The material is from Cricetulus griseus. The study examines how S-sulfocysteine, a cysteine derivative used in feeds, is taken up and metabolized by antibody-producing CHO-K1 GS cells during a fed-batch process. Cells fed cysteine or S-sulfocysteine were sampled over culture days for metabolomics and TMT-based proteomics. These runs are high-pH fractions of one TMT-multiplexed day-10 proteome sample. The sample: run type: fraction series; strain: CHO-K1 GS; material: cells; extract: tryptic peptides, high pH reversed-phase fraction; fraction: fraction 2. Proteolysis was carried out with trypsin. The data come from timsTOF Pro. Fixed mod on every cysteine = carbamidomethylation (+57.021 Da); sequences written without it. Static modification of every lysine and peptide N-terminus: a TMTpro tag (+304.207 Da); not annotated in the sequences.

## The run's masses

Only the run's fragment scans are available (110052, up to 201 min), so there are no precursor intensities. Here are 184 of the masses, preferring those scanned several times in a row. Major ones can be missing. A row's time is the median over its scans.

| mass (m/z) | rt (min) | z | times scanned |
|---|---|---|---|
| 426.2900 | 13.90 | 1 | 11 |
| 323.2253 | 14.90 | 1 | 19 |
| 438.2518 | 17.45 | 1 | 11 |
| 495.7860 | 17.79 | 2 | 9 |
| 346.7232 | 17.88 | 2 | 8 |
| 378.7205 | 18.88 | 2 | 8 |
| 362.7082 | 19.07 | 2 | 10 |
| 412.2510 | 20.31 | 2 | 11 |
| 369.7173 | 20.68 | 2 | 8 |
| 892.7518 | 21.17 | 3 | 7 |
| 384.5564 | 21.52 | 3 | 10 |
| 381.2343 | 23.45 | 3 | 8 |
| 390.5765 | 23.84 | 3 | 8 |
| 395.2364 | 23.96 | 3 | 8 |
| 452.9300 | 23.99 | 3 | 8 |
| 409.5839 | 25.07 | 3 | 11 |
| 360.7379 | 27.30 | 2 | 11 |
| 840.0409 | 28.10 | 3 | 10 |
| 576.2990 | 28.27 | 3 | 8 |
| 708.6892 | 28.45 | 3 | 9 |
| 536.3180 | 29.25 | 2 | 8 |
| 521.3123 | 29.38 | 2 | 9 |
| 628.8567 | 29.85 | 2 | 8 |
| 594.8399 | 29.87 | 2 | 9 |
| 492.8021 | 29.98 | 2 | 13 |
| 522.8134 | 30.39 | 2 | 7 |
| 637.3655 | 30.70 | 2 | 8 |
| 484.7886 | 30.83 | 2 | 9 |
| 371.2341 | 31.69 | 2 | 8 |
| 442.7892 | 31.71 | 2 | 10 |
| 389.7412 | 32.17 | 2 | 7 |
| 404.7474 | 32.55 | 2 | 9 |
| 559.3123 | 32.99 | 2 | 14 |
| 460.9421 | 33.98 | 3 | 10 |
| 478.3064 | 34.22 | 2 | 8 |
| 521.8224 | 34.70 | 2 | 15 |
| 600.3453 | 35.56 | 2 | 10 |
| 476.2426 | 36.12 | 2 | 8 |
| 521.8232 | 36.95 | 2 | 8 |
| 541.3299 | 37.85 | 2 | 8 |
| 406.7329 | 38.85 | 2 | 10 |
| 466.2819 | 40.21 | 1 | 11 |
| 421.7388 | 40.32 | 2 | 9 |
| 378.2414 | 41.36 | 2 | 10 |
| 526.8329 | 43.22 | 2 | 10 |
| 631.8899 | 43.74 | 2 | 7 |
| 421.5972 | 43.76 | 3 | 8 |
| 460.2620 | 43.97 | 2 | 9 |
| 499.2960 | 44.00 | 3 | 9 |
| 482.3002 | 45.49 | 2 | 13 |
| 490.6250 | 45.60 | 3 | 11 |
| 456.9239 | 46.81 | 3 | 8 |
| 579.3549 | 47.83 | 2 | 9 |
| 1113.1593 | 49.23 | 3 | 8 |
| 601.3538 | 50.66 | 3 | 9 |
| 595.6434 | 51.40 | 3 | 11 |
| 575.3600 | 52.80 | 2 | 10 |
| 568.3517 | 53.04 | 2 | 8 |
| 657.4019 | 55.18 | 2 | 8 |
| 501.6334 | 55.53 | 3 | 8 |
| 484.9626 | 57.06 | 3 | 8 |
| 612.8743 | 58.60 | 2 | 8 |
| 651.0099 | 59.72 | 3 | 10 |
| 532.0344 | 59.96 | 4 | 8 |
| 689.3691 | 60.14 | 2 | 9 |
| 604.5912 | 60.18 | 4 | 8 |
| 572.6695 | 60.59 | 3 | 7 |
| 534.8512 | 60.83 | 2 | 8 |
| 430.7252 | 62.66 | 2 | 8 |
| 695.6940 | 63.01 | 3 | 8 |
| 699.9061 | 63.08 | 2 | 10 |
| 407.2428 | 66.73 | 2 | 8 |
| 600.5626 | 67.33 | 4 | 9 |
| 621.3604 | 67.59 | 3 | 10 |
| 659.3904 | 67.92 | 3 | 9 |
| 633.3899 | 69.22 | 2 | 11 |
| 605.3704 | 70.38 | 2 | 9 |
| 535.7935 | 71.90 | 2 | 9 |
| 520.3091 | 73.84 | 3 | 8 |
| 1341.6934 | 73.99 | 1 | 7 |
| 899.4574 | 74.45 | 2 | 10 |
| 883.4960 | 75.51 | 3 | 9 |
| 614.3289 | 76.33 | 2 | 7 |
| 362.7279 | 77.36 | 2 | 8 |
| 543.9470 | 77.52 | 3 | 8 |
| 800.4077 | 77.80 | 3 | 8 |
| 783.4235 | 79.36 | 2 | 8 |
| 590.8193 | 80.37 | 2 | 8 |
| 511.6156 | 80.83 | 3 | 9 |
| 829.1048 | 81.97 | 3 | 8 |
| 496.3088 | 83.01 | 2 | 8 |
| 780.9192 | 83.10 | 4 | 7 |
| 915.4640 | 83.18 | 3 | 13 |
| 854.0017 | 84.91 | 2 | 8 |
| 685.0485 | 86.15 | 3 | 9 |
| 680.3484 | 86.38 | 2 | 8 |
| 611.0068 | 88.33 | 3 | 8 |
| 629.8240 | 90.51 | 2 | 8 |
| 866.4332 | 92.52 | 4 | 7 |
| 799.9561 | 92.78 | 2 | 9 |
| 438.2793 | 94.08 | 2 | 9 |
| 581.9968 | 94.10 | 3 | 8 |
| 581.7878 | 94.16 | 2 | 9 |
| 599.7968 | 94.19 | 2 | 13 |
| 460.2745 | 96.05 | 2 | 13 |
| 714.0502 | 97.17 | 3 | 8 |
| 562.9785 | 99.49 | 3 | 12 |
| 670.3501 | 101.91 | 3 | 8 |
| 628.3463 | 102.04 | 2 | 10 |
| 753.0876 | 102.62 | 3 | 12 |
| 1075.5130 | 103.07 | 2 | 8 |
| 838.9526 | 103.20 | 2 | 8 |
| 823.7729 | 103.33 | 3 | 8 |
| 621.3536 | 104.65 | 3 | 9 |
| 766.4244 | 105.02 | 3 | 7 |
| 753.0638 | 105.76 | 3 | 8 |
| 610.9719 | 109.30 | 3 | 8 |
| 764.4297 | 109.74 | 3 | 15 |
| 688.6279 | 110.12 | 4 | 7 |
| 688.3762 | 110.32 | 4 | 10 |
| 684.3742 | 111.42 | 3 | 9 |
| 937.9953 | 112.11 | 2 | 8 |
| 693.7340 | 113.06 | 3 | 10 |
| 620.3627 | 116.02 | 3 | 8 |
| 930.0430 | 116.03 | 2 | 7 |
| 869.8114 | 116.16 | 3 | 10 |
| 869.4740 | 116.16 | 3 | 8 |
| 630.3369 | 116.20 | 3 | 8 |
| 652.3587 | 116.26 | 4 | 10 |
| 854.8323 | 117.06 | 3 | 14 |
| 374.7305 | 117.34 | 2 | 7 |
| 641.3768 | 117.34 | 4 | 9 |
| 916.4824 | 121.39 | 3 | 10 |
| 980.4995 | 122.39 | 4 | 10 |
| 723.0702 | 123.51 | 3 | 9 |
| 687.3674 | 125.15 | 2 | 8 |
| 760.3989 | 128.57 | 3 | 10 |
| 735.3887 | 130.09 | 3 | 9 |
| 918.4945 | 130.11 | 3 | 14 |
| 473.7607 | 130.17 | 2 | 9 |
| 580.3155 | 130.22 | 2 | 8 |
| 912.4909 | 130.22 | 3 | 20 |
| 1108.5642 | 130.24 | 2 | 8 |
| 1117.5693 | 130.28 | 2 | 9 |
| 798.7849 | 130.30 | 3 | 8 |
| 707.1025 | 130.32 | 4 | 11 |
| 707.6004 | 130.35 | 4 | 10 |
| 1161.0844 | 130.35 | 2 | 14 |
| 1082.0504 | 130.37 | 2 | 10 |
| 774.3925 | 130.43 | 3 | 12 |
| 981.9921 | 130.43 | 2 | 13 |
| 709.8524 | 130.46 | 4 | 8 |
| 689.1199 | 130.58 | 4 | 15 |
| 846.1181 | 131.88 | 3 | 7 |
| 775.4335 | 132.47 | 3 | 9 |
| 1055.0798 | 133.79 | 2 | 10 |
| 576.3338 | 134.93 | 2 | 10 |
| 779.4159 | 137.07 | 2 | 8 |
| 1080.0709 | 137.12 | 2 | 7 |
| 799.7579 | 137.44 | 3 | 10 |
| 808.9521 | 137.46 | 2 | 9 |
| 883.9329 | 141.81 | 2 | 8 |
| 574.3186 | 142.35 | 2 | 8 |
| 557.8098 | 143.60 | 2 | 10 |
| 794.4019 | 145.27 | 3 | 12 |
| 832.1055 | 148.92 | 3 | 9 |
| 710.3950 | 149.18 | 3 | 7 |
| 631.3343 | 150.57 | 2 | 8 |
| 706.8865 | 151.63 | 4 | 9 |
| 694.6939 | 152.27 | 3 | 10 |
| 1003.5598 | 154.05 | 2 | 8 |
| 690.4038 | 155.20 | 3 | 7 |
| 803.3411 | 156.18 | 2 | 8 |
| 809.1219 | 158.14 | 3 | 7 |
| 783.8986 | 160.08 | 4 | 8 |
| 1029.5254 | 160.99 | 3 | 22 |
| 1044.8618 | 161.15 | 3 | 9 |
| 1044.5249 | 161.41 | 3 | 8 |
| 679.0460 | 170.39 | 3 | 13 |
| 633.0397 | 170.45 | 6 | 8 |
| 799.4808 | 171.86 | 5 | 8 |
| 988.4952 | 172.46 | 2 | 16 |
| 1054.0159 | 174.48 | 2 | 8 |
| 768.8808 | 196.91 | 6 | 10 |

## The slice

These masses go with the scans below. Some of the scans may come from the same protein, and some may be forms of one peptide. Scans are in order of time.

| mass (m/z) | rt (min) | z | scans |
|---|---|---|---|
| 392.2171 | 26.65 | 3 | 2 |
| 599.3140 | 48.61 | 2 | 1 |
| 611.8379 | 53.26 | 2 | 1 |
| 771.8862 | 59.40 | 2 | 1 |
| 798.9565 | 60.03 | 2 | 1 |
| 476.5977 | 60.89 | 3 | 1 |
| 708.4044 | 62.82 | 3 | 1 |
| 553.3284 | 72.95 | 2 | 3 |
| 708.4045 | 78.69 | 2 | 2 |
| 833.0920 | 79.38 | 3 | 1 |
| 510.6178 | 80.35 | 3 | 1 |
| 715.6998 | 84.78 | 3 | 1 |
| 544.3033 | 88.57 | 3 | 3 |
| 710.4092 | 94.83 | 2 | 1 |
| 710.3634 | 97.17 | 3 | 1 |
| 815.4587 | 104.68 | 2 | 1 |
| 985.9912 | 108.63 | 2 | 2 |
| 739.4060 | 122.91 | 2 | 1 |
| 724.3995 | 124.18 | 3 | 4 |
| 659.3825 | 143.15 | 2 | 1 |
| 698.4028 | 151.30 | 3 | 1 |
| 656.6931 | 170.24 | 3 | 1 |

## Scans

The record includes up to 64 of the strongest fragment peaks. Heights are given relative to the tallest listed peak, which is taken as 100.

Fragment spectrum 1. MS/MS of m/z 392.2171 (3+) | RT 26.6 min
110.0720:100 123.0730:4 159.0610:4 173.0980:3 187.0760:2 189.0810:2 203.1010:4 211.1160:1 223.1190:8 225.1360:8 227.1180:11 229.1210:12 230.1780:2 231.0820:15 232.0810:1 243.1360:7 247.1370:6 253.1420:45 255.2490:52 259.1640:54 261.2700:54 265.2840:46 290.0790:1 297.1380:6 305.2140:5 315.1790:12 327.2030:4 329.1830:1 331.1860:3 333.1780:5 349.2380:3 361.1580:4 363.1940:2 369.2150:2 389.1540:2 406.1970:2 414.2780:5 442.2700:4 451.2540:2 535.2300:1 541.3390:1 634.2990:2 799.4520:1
Peptide call: unidentified

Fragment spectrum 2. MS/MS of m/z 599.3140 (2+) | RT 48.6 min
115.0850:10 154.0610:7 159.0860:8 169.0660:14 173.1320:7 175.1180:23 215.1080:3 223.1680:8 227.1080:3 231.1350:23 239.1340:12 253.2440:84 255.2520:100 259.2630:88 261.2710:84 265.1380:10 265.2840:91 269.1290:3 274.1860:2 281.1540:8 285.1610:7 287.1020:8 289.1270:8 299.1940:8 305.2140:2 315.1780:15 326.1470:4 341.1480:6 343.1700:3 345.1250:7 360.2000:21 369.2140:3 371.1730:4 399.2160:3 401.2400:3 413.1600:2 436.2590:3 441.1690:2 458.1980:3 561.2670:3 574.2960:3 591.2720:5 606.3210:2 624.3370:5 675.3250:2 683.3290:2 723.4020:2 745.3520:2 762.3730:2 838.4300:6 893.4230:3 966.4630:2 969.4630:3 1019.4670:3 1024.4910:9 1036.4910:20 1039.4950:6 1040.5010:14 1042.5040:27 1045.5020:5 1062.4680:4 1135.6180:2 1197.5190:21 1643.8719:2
Peptide call: MSTVDGQR
Certainty: good, 90%
Assignments: 175.12 = y1, 360.20 = y3, 838.43 = b5, 624.34 = b3, 343.17 = y3-NH3, 458.20 = y4-NH3, 574.30 = y5, 436.26 = b1, 762.37 = y7, 723.40 = b4, 606.32 = b3-H2O, 745.35 = y7-NH3, 305.21 = tag ion

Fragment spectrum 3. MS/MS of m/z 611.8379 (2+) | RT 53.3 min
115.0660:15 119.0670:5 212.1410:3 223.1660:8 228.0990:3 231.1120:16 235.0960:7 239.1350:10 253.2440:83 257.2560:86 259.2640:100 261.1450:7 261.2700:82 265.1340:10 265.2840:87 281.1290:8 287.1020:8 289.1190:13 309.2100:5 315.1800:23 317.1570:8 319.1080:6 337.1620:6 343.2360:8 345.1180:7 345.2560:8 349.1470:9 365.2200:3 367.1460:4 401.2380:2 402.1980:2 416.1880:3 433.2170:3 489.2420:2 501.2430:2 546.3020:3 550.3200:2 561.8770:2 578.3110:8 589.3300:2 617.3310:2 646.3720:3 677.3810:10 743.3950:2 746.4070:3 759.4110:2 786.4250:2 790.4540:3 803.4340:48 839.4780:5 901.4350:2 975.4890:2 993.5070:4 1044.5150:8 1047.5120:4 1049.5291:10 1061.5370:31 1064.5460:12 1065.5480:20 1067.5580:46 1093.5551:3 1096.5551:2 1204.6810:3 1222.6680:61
Peptide call: DGTVLSGGGR
Certainty: good, 90%
Assignments: 1222.67 = p, 803.43 = y9, 677.38 = b4, 578.31 = b3, 746.41 = y8, 790.45 = b5, 433.22 = y5, 416.19 = y5-NH3, 546.30 = y6, 786.43 = y9-NH3, 550.32 = a3

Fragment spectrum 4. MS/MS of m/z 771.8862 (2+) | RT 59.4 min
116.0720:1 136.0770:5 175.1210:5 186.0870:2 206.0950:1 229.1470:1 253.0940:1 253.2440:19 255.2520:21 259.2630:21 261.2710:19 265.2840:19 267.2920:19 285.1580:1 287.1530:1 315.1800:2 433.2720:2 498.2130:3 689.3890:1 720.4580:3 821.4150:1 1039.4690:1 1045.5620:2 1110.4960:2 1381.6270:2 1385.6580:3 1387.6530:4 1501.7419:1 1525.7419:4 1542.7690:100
Peptide call: QAANLQDCYR
Certainty: good, 90%
Assignments: 1542.77 = p, 136.08 = Y immonium, 175.12 = y1, 498.21 = y3, 1110.50 = y9, 1045.56 = b7, 433.27 = b1, 1039.47 = y8, 689.39 = b4

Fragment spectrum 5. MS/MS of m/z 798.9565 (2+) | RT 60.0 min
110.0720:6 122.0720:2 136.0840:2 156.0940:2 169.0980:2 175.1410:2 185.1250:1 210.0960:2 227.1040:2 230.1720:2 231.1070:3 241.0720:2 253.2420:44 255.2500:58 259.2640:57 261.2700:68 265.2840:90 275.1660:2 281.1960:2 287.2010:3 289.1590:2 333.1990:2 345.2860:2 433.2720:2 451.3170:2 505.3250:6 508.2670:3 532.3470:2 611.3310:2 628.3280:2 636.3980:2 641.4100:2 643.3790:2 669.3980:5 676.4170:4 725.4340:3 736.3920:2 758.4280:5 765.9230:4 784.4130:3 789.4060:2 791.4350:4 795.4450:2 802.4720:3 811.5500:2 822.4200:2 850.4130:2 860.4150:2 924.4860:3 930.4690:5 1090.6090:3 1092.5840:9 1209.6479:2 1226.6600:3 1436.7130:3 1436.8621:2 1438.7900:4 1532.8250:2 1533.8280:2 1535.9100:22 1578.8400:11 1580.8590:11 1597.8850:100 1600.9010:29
Peptide call: TVPAESQEK
Certainty: speculative, 30%
Assignments: 1092.58 = y7, 505.33 = b2, 924.49 = y5, 451.32 = y1, 795.45 = y4

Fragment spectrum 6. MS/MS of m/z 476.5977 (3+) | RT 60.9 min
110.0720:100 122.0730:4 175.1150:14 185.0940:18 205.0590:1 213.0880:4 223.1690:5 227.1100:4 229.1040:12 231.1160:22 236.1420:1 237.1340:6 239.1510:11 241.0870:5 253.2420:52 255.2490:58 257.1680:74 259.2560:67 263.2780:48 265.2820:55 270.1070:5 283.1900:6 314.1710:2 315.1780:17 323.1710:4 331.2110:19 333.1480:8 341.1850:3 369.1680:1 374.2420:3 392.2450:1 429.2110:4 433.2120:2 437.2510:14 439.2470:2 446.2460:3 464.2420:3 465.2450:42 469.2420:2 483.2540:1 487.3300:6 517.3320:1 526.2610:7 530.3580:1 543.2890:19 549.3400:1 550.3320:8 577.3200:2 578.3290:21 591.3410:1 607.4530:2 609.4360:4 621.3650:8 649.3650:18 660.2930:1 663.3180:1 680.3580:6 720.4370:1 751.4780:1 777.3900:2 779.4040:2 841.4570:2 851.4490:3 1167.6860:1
Peptide call: CLAVHPDGVR
Certainty: firm, 99%
Assignments: 110.07 = H immonium, 465.25 = b1, 578.33 = b2, 543.29 = y5, 331.21 = y3, 649.37 = b3, 437.25 = a1, 550.33 = a2, 621.37 = a3, 526.26 = y5-NH3, 270.11 = internal-PDG, 429.21 = y4-NH3, 663.32 = y6-NH3

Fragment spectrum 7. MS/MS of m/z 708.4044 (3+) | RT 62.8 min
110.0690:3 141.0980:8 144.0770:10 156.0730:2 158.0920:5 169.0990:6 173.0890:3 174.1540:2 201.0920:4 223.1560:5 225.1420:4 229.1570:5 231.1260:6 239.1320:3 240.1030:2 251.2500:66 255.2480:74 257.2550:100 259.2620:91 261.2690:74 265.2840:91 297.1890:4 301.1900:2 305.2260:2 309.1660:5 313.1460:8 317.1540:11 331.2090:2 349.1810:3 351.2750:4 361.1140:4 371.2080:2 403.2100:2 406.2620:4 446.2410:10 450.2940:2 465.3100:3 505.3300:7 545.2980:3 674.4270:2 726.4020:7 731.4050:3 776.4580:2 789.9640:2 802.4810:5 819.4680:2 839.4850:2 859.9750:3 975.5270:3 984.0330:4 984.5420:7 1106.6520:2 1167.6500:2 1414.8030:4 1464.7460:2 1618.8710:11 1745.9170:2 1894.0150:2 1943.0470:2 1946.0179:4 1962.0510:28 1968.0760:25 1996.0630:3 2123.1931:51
Peptide call: TVPAESQEKVPSSR
Certainty: good, 90%
Assignments: 2123.19 = p, 1618.87 = y12, 446.24 = y4, 505.33 = b2, 158.09 = y1-NH3, 406.26 = b1, 349.18 = y3, 545.30 = y5, 1106.65 = y7, 839.49 = b10(2+), 789.96 = b9(2+)

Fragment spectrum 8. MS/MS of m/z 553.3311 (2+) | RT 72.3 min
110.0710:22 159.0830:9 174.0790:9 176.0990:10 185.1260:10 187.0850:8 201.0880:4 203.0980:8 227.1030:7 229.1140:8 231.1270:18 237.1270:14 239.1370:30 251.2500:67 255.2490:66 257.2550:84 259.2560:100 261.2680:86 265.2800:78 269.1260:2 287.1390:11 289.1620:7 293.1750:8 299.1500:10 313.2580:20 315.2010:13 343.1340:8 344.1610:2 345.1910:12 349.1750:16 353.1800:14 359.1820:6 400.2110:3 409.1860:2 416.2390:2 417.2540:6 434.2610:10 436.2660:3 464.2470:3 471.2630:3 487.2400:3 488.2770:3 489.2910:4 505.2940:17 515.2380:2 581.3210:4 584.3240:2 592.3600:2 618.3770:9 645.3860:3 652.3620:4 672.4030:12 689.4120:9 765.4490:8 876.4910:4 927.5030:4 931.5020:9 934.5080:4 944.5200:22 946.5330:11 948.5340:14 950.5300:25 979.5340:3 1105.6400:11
Peptide call: EALALER
Certainty: good, 85%
Assignments: 505.29 = b2, 672.40 = y6, 287.14 = y2-NH3, 434.26 = b1, 618.38 = b3, 689.41 = b4, 471.26 = y4-NH3, 488.28 = y4

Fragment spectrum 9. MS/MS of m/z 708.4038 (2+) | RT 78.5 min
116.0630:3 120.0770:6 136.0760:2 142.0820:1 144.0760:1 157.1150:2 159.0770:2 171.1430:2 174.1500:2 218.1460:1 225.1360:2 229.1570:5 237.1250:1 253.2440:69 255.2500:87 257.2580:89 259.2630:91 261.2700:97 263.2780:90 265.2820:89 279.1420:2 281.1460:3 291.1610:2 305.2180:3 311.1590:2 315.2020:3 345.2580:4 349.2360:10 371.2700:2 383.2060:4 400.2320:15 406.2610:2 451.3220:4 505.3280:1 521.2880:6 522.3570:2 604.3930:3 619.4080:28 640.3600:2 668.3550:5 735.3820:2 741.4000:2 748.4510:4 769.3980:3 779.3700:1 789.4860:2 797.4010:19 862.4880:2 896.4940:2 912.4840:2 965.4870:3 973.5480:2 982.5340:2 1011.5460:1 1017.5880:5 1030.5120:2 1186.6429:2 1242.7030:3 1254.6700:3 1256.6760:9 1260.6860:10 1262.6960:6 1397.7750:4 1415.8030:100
Peptide call: TDFEPAK
Certainty: good, 90%
Assignments: 1415.80 = p, 619.41 = y3, 797.40 = b4, 521.29 = b2, 668.36 = b3, 748.45 = y4, 451.32 = y1, 965.49 = b6, 640.36 = a3, 406.26 = b1, 522.36 = y2, 505.33 = y2-NH3

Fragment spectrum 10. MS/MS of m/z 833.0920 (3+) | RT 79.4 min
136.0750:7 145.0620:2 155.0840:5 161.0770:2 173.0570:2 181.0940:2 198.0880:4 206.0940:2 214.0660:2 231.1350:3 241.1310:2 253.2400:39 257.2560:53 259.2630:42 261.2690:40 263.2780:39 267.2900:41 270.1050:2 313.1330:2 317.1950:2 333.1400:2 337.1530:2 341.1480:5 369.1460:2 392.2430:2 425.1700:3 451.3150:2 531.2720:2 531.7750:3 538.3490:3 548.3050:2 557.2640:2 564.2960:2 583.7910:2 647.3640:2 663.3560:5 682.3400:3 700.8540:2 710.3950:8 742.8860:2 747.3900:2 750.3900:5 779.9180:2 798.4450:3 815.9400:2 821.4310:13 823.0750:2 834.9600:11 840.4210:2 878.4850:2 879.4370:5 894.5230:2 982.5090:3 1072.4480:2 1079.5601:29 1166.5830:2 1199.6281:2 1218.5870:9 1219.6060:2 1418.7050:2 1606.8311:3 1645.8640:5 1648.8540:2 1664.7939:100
Peptide call: SGDVSAGPDAGLSPGSQGDSK
Certainty: firm, 99%
Assignments: 1079.56 = y8, 821.43 = b6, 1218.59 = b11, 710.40 = y4, 750.39 = b5, 663.36 = b4, 982.51 = y7, 538.35 = y2, 531.78 = y8-NH3(2+), 451.32 = y1, 564.30 = b3, 583.79 = y9(2+), 531.27 = y8-H2O(2+), 1166.58 = y9, 392.24 = b1, 1418.71 = b13

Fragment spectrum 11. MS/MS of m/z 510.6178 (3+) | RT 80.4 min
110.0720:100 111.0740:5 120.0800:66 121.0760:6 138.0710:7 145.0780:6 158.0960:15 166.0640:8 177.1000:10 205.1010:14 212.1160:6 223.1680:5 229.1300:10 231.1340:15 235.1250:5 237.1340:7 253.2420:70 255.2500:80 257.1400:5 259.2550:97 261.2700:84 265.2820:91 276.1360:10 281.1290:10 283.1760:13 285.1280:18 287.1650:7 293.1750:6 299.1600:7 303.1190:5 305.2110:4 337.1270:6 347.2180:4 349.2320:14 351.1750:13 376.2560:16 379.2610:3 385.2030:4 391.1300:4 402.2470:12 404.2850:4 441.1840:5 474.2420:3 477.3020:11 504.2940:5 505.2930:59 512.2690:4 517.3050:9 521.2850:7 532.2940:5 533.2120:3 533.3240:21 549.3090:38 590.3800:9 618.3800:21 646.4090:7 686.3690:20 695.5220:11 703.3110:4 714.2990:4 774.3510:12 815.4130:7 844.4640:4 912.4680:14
Peptide call: AEIPEHFGAVR
Certainty: firm, 99%
Assignments: 110.07 = H immonium, 120.08 = F immonium, 505.29 = b2, 549.31 = y5, 618.38 = b3, 686.37 = y6, 376.26 = b1, 912.47 = y8, 402.25 = y4, 477.30 = a2, 276.14 = internal-FGA, 590.38 = a3, 815.41 = y7, 111.07 = H immonium 13C, 532.29 = y5-NH3, 844.46 = b5, 305.21 = tag ion

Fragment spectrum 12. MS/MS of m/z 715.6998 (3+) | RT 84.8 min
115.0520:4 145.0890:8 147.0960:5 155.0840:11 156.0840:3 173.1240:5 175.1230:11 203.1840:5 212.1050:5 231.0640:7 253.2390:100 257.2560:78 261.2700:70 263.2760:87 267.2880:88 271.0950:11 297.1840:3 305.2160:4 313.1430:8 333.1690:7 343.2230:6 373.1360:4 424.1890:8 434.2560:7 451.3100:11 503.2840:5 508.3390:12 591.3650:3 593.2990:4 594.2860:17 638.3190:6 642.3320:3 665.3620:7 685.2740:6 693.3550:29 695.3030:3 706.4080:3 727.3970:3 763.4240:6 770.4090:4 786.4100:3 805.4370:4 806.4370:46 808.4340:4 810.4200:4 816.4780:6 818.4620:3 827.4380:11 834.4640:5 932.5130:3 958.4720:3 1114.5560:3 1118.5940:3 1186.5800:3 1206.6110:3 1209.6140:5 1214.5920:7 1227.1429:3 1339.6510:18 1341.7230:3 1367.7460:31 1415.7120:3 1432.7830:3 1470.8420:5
Peptide call: ECVLPGGETAGDM[Oxidation]GK
Certainty: firm, 99%
Assignments: 806.44 = b4, 693.36 = b3, 1339.65 = y11, 594.29 = b2, 508.34 = y2, 827.44 = y5, 434.26 = b1, 665.36 = a3, 763.42 = y5-CH4SO, 834.46 = y6-CH4SO, 770.41 = y4, 305.22 = tag ion, 593.30 = y9(2+), 706.41 = y4-CH4SO

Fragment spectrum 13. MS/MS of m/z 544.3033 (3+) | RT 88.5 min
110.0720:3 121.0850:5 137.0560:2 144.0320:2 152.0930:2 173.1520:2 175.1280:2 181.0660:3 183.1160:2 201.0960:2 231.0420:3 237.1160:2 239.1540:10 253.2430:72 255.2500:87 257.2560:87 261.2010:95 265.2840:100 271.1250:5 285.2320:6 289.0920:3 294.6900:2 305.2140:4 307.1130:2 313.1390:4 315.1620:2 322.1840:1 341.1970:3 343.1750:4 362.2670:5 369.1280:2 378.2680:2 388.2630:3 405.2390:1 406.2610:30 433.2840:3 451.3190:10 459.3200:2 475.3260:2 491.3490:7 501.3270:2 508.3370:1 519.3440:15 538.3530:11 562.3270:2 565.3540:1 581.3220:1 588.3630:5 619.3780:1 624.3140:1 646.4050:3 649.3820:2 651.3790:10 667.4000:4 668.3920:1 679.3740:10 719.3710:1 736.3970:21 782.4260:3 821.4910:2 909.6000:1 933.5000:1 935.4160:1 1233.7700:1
Peptide call: TLCGLDESK
Certainty: firm, 99%
Assignments: 406.26 = b1, 736.40 = b4, 519.34 = b2, 538.35 = y2, 651.38 = a3, 451.32 = y1, 679.37 = b3, 491.35 = a2, 305.21 = tag ion, 667.40 = y3, 782.43 = y4, 378.27 = a1, 649.38 = y3-H2O, 501.33 = b2-H2O

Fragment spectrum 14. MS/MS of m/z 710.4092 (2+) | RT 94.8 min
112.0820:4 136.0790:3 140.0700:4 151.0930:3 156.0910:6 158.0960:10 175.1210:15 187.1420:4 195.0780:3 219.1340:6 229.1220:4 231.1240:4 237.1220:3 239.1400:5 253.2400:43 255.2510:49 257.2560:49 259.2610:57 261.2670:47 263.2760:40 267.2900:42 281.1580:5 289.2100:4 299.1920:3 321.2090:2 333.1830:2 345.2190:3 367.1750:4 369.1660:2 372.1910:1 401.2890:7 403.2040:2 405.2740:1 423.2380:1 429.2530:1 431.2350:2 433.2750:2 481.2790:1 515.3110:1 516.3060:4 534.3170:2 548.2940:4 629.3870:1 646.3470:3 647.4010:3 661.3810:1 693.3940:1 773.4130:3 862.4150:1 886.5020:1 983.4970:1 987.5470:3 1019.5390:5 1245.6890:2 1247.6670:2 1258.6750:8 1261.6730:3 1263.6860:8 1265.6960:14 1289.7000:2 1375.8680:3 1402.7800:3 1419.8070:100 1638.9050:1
Peptide call: QTLQEDLLR
Certainty: good, 90%
Assignments: 1419.81 = p, 175.12 = y1, 401.29 = y3, 1019.54 = b6, 516.31 = y4, 647.40 = b3, 987.55 = y8, 773.41 = y6, 534.32 = b2, 1245.69 = b8, 433.28 = b1, 629.39 = b3-H2O, 886.50 = y7, 405.27 = a1

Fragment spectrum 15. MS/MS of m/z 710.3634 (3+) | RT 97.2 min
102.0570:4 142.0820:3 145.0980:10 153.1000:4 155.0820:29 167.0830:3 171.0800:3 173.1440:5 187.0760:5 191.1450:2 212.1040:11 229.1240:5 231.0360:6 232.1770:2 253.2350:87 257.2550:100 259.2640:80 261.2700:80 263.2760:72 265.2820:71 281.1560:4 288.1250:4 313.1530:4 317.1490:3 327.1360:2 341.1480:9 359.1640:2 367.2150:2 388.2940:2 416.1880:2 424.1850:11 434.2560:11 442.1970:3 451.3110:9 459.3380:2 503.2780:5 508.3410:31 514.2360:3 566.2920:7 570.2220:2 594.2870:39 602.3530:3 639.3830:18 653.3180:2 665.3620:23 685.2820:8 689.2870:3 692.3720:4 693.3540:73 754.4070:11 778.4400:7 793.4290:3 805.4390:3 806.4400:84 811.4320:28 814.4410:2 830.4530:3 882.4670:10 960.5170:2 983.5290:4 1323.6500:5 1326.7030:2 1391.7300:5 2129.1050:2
Relative to scan 12, the neutral mass is about 16.01 Da lighter. Shared peaks include that scan's b1, b2, b3, b4 and y2. Shifted by that mass: scan 12's y4 to 754.41, y5 to 811.43, y11 to 1323.65.
Peptide call: ECVLPGGETAGDMGK
Certainty: firm, 99%
Assignments: 806.44 = b4, 693.35 = b3, 594.29 = b2, 508.34 = y2, 811.43 = y5, 665.36 = a3, 639.38 = y3, 212.10 = internal-PGG, 754.41 = y4, 434.26 = b1, 882.47 = y6, 341.15 = internal-PGGE, 778.44 = a4, 566.29 = a2, 1323.65 = y11, 960.52 = b6, 653.32 = y11-H2O(2+)

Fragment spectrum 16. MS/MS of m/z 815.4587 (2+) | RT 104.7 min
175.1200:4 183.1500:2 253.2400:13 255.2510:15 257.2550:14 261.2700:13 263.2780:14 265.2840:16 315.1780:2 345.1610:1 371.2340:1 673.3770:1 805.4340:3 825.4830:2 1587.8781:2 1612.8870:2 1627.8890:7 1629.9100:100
Peptide call: ANVTDTIPEPLR
Certainty: tentative, 60%
Assignments: 1629.91 = p, 175.12 = y1, 805.43 = b5, 825.48 = y7, 673.38 = b4-NH3

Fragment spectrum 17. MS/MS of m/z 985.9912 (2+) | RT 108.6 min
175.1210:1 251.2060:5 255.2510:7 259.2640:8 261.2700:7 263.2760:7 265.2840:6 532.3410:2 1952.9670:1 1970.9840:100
Peptide call: QVPFTDMSEENITR
Certainty: tentative, 60%
Assignments: 1970.98 = p, 532.34 = b2, 175.12 = y1

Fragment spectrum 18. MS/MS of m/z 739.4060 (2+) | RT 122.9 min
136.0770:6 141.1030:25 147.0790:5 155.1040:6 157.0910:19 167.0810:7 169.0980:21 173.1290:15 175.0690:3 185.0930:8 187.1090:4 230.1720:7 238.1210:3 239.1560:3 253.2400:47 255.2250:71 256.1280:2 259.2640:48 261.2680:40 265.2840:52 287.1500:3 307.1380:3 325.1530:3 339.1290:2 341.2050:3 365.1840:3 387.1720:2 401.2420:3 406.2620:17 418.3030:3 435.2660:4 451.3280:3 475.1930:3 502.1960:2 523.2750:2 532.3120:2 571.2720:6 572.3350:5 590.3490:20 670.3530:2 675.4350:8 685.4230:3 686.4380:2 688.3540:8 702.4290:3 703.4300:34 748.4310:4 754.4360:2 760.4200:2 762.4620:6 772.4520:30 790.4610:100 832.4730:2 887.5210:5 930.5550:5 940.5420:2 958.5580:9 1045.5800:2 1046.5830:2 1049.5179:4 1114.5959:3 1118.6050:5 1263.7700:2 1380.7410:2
Peptide call: TPSLSPASSLDV
Certainty: firm, 99%
Assignments: 790.46 = b5, 703.43 = b4, 772.45 = b5-H2O, 590.35 = b3, 406.26 = b1, 958.56 = b7, 675.44 = a4, 688.35 = y7, 571.27 = internal-PASSLD, 887.52 = b6, 572.34 = b3-H2O, 930.56 = a7, 1114.60 = b9-H2O, 238.12 = internal-SPA-H2O, 685.42 = b4-H2O, 670.35 = y7-H2O, 1046.58 = b8 13C, 1045.58 = b8, 256.13 = internal-SPA, 940.54 = b7-H2O

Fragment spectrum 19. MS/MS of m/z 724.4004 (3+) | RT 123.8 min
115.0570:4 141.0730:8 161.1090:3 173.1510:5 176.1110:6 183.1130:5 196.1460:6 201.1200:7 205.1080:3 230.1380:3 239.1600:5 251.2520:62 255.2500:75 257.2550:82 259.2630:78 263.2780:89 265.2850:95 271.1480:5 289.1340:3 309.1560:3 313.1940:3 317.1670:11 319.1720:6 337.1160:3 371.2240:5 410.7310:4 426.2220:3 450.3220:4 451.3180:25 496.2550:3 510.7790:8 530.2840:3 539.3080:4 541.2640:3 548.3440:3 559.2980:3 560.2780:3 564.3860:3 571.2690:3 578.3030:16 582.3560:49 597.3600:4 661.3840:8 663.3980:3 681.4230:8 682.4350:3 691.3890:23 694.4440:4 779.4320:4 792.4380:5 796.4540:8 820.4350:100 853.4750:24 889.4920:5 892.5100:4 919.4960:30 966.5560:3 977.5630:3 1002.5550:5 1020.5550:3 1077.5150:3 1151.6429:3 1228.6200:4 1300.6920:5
Peptide call: EGSLEVTGQLGDVMK
Certainty: firm, 99%
Assignments: 820.44 = b5, 582.36 = y2, 919.50 = b6, 451.32 = y1, 853.48 = y5, 691.39 = b4, 578.30 = b3, 681.42 = y3, 796.45 = y4, 1002.56 = b7-H2O, 1300.69 = b10-H2O, 792.44 = a5, 779.43 = y4-NH3, 539.31 = y7-NH3(2+), 663.40 = a4, 1020.56 = b7, 966.56 = y6, 1151.64 = y8

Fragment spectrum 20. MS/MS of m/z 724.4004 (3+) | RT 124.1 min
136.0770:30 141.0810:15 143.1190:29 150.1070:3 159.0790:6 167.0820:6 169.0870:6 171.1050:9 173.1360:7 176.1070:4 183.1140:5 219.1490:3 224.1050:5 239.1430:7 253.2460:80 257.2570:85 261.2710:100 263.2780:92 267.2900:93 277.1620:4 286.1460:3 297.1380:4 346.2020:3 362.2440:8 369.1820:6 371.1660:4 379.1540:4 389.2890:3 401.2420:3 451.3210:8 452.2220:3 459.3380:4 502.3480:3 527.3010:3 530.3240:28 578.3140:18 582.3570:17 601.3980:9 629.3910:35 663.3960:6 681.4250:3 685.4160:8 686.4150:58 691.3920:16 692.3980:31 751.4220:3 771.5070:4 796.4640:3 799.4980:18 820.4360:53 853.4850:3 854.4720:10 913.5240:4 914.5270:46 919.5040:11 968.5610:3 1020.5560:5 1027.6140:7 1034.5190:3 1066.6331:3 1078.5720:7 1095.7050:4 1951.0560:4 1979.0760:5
The same precursor as scan 19 and at about the same time. The peaks in common include that scan's b5, b6, b7, y1, y2, y3, y4 and y5.
Peptide call: EGSLEVTGQLGDVMK
Certainty: good, 90%
Assignments: 820.44 = b5, 578.31 = b3, 582.36 = y2, 691.39 = b4, 919.50 = b6, 451.32 = y1, 663.40 = a4, 1020.56 = b7, 681.43 = y3, 853.49 = y5, 796.46 = y4

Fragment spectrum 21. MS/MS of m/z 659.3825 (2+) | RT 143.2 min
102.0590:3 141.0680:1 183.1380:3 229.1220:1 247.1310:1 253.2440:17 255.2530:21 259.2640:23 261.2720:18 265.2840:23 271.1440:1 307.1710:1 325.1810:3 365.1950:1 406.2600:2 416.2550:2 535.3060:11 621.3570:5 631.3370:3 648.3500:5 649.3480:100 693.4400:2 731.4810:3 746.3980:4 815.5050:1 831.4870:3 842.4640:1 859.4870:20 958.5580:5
Peptide call: TENPLVLID
Certainty: firm, 99%
Assignments: 649.35 = b3, 859.49 = b5, 535.31 = b2, 958.56 = b6, 621.36 = a3, 746.40 = b4, 831.49 = a5, 631.34 = b3-H2O, 406.26 = b1, 842.46 = b5-NH3, 229.12 = y2-H2O, 247.13 = y2

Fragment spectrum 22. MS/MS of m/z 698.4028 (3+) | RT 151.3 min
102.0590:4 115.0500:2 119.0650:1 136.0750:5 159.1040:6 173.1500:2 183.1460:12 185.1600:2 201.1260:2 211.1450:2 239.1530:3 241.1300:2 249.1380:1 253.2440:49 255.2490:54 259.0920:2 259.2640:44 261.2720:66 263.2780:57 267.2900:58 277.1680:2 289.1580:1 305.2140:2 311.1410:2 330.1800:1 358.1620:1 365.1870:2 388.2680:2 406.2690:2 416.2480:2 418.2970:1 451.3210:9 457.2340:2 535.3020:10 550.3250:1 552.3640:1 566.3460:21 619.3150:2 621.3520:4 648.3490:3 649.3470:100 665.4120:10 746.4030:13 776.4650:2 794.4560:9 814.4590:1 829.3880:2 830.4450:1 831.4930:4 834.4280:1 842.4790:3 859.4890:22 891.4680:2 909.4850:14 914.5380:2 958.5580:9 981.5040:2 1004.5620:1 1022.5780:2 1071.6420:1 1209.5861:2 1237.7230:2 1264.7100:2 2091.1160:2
Against scan 21, this peptide measures about 775.44 Da heavier. Shared peaks include scan 21's b1, b2, b3, b4, b5 and b6. Shifted by that mass: scan 21's y2 to 1022.58 (y6 here).
Peptide call: TENPLVLIDEVDK
Certainty: firm, 99%
Assignments: 649.35 = b3, 859.49 = b5, 566.35 = y2, 909.49 = y5, 746.40 = b4, 665.41 = y3, 535.30 = b2, 794.46 = y4, 451.32 = y1, 958.56 = b6, 831.49 = a5, 621.35 = a3, 891.47 = y5-H2O, 305.21 = tag ion, 1022.58 = y6, 406.27 = b1, 457.23 = internal-IDEV, 1071.64 = b7, 1004.56 = y6-H2O, 358.16 = internal-IDE

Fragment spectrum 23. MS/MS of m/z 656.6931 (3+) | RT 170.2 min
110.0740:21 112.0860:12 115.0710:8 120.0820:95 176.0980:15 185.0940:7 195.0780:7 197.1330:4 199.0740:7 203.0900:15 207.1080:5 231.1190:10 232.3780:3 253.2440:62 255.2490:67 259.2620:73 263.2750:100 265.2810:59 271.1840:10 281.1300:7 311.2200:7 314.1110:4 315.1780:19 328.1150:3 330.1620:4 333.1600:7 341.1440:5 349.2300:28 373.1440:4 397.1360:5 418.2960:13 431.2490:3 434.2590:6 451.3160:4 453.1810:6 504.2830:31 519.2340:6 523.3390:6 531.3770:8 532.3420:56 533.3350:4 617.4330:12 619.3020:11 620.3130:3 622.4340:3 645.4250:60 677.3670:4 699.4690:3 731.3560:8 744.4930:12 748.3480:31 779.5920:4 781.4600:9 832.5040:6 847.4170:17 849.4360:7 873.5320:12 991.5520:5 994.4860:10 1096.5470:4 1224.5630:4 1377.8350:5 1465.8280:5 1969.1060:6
Peptide call: LNLVETFVEDSELR
Certainty: firm, 99%
Assignments: 120.08 = F immonium, 645.43 = b3, 532.34 = b2, 504.28 = y4, 748.35 = y6, 847.42 = y7, 418.30 = b1, 112.09 = R-NH3 immonium, 744.49 = b4, 873.53 = b5, 617.43 = a3, 619.30 = y5, 994.49 = y8, 1224.56 = y10

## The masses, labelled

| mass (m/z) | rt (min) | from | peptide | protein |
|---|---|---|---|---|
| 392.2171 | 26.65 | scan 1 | no label | - |
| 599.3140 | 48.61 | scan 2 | MSTVDGQR | Msh2 |
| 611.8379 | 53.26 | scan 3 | DGTVLSGGGR | Eml3 |
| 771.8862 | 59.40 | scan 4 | QAANLQDCYR | Msh2 |
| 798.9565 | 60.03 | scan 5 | TVPAESQEK (only a guess) | Vesicle transport protein USE1 (A0A061IMH7), if the peptide is right |
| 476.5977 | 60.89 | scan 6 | CLAVHPDGVR | Eml3 |
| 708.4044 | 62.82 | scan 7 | TVPAESQEKVPSSR | Vesicle transport protein USE1 (A0A061IMH7) |
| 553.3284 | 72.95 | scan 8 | EALALER | Lonp1 |
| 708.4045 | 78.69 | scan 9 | TDFEPAK | Vesicle transport protein USE1 (A0A061IMH7) |
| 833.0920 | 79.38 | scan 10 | SGDVSAGPDAGLSPGSQGDSK | Vesicle transport protein USE1 (A0A061IMH7) |
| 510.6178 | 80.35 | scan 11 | AEIPEHFGAVR | Eml3 |
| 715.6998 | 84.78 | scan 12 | ECVLPGGETAGDM[Oxidation]GK | Msh2 |
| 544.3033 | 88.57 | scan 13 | TLCGLDESK | Lonp1 |
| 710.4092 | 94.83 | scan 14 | QTLQEDLLR | Msh2 |
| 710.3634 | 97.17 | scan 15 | ECVLPGGETAGDMGK | Msh2 |
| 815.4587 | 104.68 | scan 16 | ANVTDTIPEPLR (uncertain) | Lonp1, if the peptide is right |
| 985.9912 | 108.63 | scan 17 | QVPFTDMSEENITR (uncertain) | Msh2, if the peptide is right |
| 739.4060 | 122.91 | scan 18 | TPSLSPASSLDV | Eml3 |
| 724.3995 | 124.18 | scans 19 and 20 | EGSLEVTGQLGDVMK | Lonp1 |
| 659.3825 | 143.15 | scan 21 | TENPLVLID | Lonp1 |
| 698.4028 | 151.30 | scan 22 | TENPLVLIDEVDK | Lonp1 |
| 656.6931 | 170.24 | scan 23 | LNLVETFVEDSELR | Msh2 |

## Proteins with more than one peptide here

- Scans 2, 4, 12, 14, 15 and 23: 5 peptides of DNA mismatch repair protein (Msh2, A0A8C2QPM9). These scans cover residues 152-159, 198-212, 360-382 and 397-406 of its 934 residues. Scan 17 may belong here too.
- Scans 3, 6, 11 and 18: 4 peptides of Echinoderm microtubule-associated protein-like 3 (Eml3, A0A8C2M7A9). These scans cover residues 311-320, 526-535, 552-562 and 886-897 of its 897 residues.
- Scans 7, 9 and 10: 3 peptides of Vesicle transport protein USE1 (H671_1g1656, A0A061IMH7). These scans cover residues 1159-1172, 1402-1422 and 1609-1615 of its 2356 residues. Scan 5 may belong here too.
- Scans 8, 13, 19, 20, 21 and 22: 5 peptides of Lon protease homolog, mitochondrial (Lonp1, A0A9J7G0I4). These scans cover residues 582-594, 680-688, 797-811 and 954-960 of its 960 residues. Scan 16 may belong here too.